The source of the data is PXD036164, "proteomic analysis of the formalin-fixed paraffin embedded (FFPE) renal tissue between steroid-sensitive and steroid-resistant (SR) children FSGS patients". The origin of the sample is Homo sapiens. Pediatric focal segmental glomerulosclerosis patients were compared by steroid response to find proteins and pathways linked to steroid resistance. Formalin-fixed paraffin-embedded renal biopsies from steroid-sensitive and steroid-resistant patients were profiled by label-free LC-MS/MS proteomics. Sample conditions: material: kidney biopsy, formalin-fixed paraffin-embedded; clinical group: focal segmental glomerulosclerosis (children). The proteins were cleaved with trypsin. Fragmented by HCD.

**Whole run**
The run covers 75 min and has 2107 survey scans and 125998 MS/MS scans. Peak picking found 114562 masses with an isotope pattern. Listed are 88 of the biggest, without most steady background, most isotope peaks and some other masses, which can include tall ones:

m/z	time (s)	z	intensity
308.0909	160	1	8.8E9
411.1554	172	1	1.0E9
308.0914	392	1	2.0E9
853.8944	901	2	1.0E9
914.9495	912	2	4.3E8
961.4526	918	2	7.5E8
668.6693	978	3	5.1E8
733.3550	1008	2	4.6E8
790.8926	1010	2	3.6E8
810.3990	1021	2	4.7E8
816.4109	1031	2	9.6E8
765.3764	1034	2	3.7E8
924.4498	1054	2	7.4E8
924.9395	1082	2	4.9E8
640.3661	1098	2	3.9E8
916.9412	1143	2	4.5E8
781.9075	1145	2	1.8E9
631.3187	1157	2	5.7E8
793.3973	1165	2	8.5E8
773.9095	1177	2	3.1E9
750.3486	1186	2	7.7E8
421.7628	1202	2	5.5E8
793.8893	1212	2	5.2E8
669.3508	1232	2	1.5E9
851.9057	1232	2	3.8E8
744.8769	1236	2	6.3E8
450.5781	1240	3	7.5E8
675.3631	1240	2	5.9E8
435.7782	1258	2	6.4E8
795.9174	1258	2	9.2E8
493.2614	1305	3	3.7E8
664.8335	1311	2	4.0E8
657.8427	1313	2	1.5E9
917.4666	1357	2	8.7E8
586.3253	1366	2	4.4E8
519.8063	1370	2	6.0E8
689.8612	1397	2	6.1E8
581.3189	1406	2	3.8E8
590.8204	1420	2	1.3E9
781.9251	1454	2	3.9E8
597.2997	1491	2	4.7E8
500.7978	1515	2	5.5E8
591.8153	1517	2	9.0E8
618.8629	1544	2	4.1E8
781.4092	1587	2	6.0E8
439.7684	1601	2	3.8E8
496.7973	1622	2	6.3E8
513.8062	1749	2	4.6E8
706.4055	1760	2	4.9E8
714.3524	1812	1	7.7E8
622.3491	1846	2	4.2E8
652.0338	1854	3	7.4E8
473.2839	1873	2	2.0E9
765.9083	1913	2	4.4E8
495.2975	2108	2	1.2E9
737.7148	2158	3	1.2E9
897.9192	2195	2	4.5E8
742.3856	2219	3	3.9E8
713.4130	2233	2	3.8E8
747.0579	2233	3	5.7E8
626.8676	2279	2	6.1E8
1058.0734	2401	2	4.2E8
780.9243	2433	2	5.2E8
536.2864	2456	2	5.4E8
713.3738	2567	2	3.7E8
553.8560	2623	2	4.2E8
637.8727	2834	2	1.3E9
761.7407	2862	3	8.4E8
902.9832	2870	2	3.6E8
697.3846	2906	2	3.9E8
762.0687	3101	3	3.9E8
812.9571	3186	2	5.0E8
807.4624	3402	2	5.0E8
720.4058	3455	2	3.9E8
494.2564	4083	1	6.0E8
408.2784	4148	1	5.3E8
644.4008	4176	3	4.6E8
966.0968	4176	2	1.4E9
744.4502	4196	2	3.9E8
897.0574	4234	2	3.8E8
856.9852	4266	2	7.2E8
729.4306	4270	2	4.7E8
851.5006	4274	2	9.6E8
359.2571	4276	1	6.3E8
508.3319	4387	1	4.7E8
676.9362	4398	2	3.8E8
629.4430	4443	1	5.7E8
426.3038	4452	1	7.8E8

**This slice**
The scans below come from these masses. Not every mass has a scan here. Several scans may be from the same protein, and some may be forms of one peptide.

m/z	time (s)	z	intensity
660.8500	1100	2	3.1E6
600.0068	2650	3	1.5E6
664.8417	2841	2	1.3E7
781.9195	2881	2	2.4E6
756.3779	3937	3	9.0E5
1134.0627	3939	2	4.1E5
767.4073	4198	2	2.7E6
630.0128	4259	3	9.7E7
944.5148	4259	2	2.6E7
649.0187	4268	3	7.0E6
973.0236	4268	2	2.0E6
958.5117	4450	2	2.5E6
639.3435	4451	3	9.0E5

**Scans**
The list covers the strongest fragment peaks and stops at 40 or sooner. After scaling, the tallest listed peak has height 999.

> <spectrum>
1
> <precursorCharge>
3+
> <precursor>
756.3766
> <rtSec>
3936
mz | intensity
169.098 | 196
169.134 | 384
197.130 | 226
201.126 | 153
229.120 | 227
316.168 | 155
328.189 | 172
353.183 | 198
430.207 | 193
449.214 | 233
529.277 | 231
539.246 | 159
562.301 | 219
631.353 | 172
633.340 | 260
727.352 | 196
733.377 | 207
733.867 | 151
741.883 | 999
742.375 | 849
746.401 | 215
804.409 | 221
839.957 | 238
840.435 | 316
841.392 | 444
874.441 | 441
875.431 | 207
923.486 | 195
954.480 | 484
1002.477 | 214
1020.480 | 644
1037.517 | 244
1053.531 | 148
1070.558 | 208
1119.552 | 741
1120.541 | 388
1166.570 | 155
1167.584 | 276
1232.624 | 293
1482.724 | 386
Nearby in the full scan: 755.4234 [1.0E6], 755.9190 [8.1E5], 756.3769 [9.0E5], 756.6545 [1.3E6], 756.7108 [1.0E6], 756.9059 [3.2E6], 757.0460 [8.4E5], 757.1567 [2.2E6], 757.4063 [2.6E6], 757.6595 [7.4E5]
Interpreted peaks: y6 631.35; y9 874.44; y10-NH3 1020.48; y10 1037.52
Candidate: NQMDIATTLLEYGADANAVTR (confidence 60%) / something else (confidence 40%)

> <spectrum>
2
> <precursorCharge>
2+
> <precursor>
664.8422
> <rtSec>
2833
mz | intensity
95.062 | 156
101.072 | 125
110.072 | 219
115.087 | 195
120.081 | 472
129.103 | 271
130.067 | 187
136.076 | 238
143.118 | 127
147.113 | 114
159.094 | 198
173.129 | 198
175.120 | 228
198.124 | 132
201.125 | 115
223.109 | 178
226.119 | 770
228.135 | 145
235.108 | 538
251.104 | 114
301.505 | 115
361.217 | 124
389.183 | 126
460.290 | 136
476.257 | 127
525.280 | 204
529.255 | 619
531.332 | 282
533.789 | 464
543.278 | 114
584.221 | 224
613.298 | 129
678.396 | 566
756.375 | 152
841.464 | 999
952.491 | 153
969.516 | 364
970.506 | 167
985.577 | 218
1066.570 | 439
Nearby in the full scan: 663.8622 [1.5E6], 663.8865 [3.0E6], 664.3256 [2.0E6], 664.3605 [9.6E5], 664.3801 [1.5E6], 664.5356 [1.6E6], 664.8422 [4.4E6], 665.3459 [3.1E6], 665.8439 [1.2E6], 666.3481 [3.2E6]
Interpreted peaks: immonium Q 101.07; immonium F 120.08; immonium Y 136.08; y1 175.12; PQ-CO internal 198.12; PQ internal 226.12; a2 235.11; y3 361.22; PQY internal 389.18; y4 460.29; y8-H2O^2+ 476.26; y9-NH3^2+ 525.28; y5 531.33; y9^2+ 533.79; y6 678.40; y7 841.46; y8-NH3 952.49; y8 969.52; y9 1066.57
Candidate: DFPQYFAVVSR (confidence 99%)

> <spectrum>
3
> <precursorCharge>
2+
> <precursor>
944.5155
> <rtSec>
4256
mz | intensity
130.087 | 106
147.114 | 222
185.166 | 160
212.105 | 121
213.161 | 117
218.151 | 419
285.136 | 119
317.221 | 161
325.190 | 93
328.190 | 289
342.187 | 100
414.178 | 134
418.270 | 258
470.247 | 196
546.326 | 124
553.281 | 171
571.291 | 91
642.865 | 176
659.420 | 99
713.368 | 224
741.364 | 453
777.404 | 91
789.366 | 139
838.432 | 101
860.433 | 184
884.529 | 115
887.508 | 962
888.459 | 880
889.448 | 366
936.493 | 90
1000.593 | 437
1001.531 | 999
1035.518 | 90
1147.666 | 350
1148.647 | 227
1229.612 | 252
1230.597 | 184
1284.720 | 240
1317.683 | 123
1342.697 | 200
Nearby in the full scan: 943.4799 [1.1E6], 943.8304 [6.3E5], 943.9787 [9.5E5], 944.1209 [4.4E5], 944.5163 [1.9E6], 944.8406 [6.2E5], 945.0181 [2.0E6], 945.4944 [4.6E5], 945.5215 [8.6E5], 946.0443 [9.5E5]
Interpreted peaks: y1-NH3 130.09; y1 147.11; a2 185.17; b2 213.16; y2 218.15; HF internal 285.14; y3 317.22; b3 328.19; LPM internal 342.19; FEH internal 414.18; y4 418.27; PMLQ internal 470.25; y5 546.33; PMLQT internal 571.29; y11^2+ 642.87; y6 659.42; a6 713.37; b6 741.36; b13-H2O^2+ 777.40; y14^2+ 838.43; y8 887.51; y9 1000.59; y10 1147.67; b10 1229.61; y11 1284.72; b11 1342.70
Candidate: VLDFEHFLPMLQTVAK (confidence 99%)

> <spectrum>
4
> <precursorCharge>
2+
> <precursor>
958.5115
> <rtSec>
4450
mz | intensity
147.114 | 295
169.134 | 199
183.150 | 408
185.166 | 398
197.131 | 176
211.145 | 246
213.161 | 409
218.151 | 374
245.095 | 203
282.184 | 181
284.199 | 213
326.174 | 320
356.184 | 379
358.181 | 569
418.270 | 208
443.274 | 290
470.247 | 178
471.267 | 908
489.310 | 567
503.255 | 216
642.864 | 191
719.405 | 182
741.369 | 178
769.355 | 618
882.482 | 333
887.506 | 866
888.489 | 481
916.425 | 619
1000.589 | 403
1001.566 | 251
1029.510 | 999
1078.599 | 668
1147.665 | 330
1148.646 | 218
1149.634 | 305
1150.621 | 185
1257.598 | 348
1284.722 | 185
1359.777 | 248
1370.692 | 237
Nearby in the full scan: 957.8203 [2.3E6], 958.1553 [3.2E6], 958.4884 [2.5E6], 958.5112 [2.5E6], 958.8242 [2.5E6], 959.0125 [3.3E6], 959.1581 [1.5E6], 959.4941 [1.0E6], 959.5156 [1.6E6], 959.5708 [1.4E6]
Relative to scan 3, the neutral mass is about 27.99 Da heavier. Shared peaks include scan 3's y1, y2, y4, y8, y9, y10, y11 and y11^2+. Shifted by that mass: scan 3's b3 to 356.18, b6 to 769.36, b10 to 1257.60, b11 to 1370.69.
Interpreted peaks: y1 147.11; LP-CO internal 183.15; LP internal 211.15; a2 213.16; y2 218.15; b3 356.18; y4 418.27; PMLQ internal 470.25; b4 503.26; y11^2+ 642.86; b12-NH3^2+ 741.37; b6 769.36; y8 887.51; b7 916.43; y9 1000.59; b8 1029.51; y10 1147.67; b10 1257.60; y11 1284.72; b11 1370.69
Candidate: (+27.99)-VLDFEHFLPMLQTVAK (confidence 65%) / something else (confidence 35%)

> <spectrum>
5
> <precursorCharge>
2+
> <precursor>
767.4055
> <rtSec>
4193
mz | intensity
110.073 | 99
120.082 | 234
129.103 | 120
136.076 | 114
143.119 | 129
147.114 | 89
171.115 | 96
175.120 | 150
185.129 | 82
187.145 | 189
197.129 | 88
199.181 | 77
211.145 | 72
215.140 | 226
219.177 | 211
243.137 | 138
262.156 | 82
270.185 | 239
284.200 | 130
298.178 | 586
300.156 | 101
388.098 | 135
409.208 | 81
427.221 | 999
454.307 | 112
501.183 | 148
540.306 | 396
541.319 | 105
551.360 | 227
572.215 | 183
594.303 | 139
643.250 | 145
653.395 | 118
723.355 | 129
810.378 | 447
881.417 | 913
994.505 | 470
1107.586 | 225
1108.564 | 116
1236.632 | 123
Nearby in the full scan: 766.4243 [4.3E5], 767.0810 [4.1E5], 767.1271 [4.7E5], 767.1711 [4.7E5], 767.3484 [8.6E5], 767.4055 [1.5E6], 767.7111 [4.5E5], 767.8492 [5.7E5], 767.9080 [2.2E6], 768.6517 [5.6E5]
Interpreted peaks: immonium F 120.08; GL-CO internal 143.12; GL internal 171.12; y1 175.12; IA internal 185.13; LE-CO internal 215.14; LE internal 243.14; y2 262.16; a3 270.19; b3 298.18; GLE internal 300.16; b4-H2O 409.21; b4 427.22; b5 540.31; y5 594.30; b6 653.40; y7 810.38; y8 881.42; y9 994.51; y10 1107.59; y11 1236.63
Candidate: (+27.99)-VGLELIASENFASR (confidence 85%) / something else (confidence 15%)

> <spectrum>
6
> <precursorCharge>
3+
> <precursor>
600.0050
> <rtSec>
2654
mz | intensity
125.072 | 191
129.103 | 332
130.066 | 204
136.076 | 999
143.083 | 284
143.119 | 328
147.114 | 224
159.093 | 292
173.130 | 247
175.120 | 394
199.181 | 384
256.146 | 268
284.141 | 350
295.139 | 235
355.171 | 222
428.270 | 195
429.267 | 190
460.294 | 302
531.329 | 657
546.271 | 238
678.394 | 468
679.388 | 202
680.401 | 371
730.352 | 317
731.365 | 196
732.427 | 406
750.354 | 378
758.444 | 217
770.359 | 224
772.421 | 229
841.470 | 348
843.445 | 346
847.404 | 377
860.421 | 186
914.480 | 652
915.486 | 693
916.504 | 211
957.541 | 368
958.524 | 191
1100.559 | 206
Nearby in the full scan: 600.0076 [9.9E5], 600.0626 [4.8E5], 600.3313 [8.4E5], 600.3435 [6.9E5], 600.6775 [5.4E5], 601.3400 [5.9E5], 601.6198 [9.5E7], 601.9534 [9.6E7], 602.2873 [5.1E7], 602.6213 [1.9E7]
Interpreted peaks: immonium Y 136.08; y1 175.12; a2 199.18; y4 460.29; y5 531.33; y6 678.39; b6 732.43; y7 841.47; b8 957.54
Candidate: IITK(+14.02)DFPQYFAVVSR (confidence 30%) / IITKD(+14.02)FPQYFAVVSR (confidence 10%) / something else (confidence 60%)

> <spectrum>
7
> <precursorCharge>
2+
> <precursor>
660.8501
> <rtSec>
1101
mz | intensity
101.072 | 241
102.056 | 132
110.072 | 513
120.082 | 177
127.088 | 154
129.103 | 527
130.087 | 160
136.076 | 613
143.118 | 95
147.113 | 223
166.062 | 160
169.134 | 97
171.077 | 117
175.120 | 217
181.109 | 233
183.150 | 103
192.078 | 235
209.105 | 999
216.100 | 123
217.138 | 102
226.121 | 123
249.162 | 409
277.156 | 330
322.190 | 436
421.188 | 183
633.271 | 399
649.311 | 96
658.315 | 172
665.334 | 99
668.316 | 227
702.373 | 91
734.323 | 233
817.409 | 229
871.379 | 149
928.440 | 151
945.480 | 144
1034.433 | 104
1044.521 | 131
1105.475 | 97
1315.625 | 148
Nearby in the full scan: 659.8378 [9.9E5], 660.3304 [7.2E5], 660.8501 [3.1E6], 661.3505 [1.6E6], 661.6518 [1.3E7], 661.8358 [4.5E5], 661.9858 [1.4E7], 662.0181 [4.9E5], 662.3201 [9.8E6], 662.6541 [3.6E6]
Interpreted peaks: immonium Q 101.07; immonium E 102.06; y1-H2O 129.10; y1-NH3 130.09; immonium Y 136.08; y1 147.11; a2 249.16; b2 277.16; b6-H2O 658.32; y7 702.37; y8 817.41; y9-NH3 928.44; y9 945.48; y10 1044.52
Candidate: YLVQDGAQVEAK (confidence 90%)

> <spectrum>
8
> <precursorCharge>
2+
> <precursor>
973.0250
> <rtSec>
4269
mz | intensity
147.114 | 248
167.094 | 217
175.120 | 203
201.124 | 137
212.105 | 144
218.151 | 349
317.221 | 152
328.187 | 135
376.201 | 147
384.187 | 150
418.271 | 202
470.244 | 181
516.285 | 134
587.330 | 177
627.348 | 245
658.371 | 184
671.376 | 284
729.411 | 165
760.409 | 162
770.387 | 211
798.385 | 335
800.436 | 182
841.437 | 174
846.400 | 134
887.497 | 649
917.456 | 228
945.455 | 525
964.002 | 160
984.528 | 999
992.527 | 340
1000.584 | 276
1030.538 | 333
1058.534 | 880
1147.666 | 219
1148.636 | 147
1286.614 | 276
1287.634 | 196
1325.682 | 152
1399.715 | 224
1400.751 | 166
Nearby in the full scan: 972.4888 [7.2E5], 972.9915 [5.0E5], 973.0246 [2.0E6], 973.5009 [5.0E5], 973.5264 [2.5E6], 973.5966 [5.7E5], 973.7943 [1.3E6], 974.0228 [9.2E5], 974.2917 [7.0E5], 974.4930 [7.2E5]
Compared with scan 3, the neutral mass is about 57.02 Da heavier. The peaks in common include scan 3's b3, y1, y2, y3, y4, y8, y9 and y10. Moved by the same mass, divided by the ion's charge: that scan's b6 to 798.39, b10 to 1286.61, b11 to 1399.72, y11^2+ to 671.38.
Interpreted peaks: y1 147.11; y2-NH3 201.12; y2 218.15; y3 317.22; b3 328.19; y4 418.27; PMLQ internal 470.24; y11^2+ 671.38; a6 770.39; b6 798.39; y13-H2O^2+ 800.44; y8 887.50; a7 917.46; b7 945.46; precursor-H2O^2+ 964.00; y9 1000.58; a8 1030.54; b8 1058.53; y10 1147.67; b10 1286.61; b11 1399.72
Candidate: VLDFEH(+57.02)FLPMLQTVAK (confidence 85%) / something else (confidence 15%)

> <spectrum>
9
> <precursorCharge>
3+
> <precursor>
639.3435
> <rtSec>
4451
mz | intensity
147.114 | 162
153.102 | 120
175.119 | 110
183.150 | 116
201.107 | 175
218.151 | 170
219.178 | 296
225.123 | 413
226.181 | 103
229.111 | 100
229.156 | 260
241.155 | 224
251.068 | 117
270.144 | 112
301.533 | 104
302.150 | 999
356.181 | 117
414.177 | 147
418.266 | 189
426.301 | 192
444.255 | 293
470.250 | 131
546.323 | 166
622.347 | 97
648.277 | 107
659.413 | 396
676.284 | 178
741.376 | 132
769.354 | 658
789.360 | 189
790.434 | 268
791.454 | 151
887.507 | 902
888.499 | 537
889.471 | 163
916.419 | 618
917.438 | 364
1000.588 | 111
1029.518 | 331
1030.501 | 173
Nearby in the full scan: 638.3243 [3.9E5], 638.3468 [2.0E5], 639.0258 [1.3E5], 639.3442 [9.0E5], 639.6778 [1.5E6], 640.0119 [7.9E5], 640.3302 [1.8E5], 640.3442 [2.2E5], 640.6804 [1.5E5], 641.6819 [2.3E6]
Compared with scan 3, this peptide measures about 27.99 Da heavier. Shared peaks include scan 3's y1, y2, y4, y5, y6, y8 and y9. Shifted by that mass: scan 3's b2 to 241.16, b3 to 356.18, b6 to 769.35.
Interpreted peaks: y1 147.11; y2 218.15; b2 241.16; b3 356.18; FEH internal 414.18; y4 418.27; y8^2+ 444.26; y5 546.32; y6 659.41; b6 769.35; y7 790.43; y8 887.51; b7 916.42; y9 1000.59; b8 1029.52
Candidate: (+27.99)-VLDFEHFLPMLQTVAK (confidence 85%) / something else (confidence 15%)

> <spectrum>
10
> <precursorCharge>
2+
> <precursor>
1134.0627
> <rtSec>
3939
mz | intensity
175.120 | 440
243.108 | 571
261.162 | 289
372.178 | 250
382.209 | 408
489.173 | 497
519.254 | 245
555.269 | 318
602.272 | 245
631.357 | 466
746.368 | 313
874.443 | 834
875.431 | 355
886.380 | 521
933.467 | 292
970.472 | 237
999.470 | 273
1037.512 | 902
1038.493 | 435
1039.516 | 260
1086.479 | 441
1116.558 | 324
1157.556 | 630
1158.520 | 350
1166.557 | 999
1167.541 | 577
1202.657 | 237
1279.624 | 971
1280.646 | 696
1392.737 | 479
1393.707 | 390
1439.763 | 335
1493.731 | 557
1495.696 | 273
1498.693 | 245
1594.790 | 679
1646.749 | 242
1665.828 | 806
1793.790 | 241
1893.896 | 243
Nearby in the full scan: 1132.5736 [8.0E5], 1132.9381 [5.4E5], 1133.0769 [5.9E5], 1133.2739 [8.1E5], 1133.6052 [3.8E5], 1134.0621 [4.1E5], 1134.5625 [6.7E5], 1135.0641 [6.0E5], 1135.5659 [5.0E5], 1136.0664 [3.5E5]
Interpreted peaks: y1 175.12; b2 243.11; b4 489.17; y10^2+ 519.25; b5 602.27; y6 631.36; y7 746.37; y9 874.44; b9-H2O 970.47; y10 1037.51; y11 1166.56; y12 1279.62; y13 1392.74; y14 1493.73; y15 1594.79; y16 1665.83
Candidate: NQMDIATTLLEYGADANAVTR (confidence 99%)

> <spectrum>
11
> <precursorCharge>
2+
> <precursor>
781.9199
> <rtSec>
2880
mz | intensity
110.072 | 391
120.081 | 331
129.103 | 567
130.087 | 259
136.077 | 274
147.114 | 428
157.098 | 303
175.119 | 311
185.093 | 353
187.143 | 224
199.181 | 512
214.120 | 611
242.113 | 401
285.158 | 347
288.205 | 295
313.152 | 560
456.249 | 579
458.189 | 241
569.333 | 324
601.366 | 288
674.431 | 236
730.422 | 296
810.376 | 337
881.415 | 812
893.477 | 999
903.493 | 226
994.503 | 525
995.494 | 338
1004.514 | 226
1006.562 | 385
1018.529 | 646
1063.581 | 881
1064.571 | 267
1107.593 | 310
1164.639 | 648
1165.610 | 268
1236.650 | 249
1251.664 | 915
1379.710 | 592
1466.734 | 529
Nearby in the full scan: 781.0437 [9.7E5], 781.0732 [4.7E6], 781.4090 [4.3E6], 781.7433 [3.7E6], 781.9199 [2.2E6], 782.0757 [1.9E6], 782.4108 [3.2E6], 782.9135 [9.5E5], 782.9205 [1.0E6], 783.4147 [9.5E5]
Against scan 5, the neutral mass is about 29.03 Da heavier. Shared peaks include scan 5's y1, y7, y8, y9 and y10. Moved by the same mass: that scan's b4 to 456.25, b5 to 569.33.
Interpreted peaks: immonium F 120.08; a1 129.10; b1 157.10; y1 175.12; b2 214.12; b4 456.25; b5 569.33; y7 810.38; y8 881.42; y9 994.50; y10 1107.59
Candidate: (+57.02)-VGLELIASENFASR (confidence 80%) / something else (confidence 20%)

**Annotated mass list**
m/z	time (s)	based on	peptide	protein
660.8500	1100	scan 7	YLVQDGAQVEAK	ANK3
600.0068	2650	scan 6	IITK(+14.02)DFPQYFAVVSR (only a guess)	ANK3, if the peptide is right
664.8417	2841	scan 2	DFPQYFAVVSR	ANK3 (or a close relative)
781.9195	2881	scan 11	(+57.02)-VGLELIASENFASR (uncertain)	SHMT1, if the peptide is right
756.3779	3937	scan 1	NQMDIATTLLEYGADANAVTR (uncertain)	ANK3, if the peptide is right
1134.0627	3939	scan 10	NQMDIATTLLEYGADANAVTR	ANK3
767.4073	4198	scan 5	(+27.99)-VGLELIASENFASR	SHMT1
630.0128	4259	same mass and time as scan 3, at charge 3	VLDFEHFLPMLQTVAK	MYL6
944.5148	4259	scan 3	VLDFEHFLPMLQTVAK	MYL6
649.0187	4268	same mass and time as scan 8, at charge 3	VLDFEH(+57.02)FLPMLQTVAK	MYL6
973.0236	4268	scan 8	VLDFEH(+57.02)FLPMLQTVAK	MYL6
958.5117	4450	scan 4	(+27.99)-VLDFEHFLPMLQTVAK (uncertain)	MYL6, if the peptide is right
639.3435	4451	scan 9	(+27.99)-VLDFEHFLPMLQTVAK	MYL6

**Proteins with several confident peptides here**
- Scans 2, 7 and 10: 3 peptides of Ankyrin-3 (ANK3, Q12955). These scans cover residues 484-495, 642-662 and 1129-1139 of its 4377 residues. 1 of the peptides could also come from a close relative. Scans 1 and 6 may belong here too.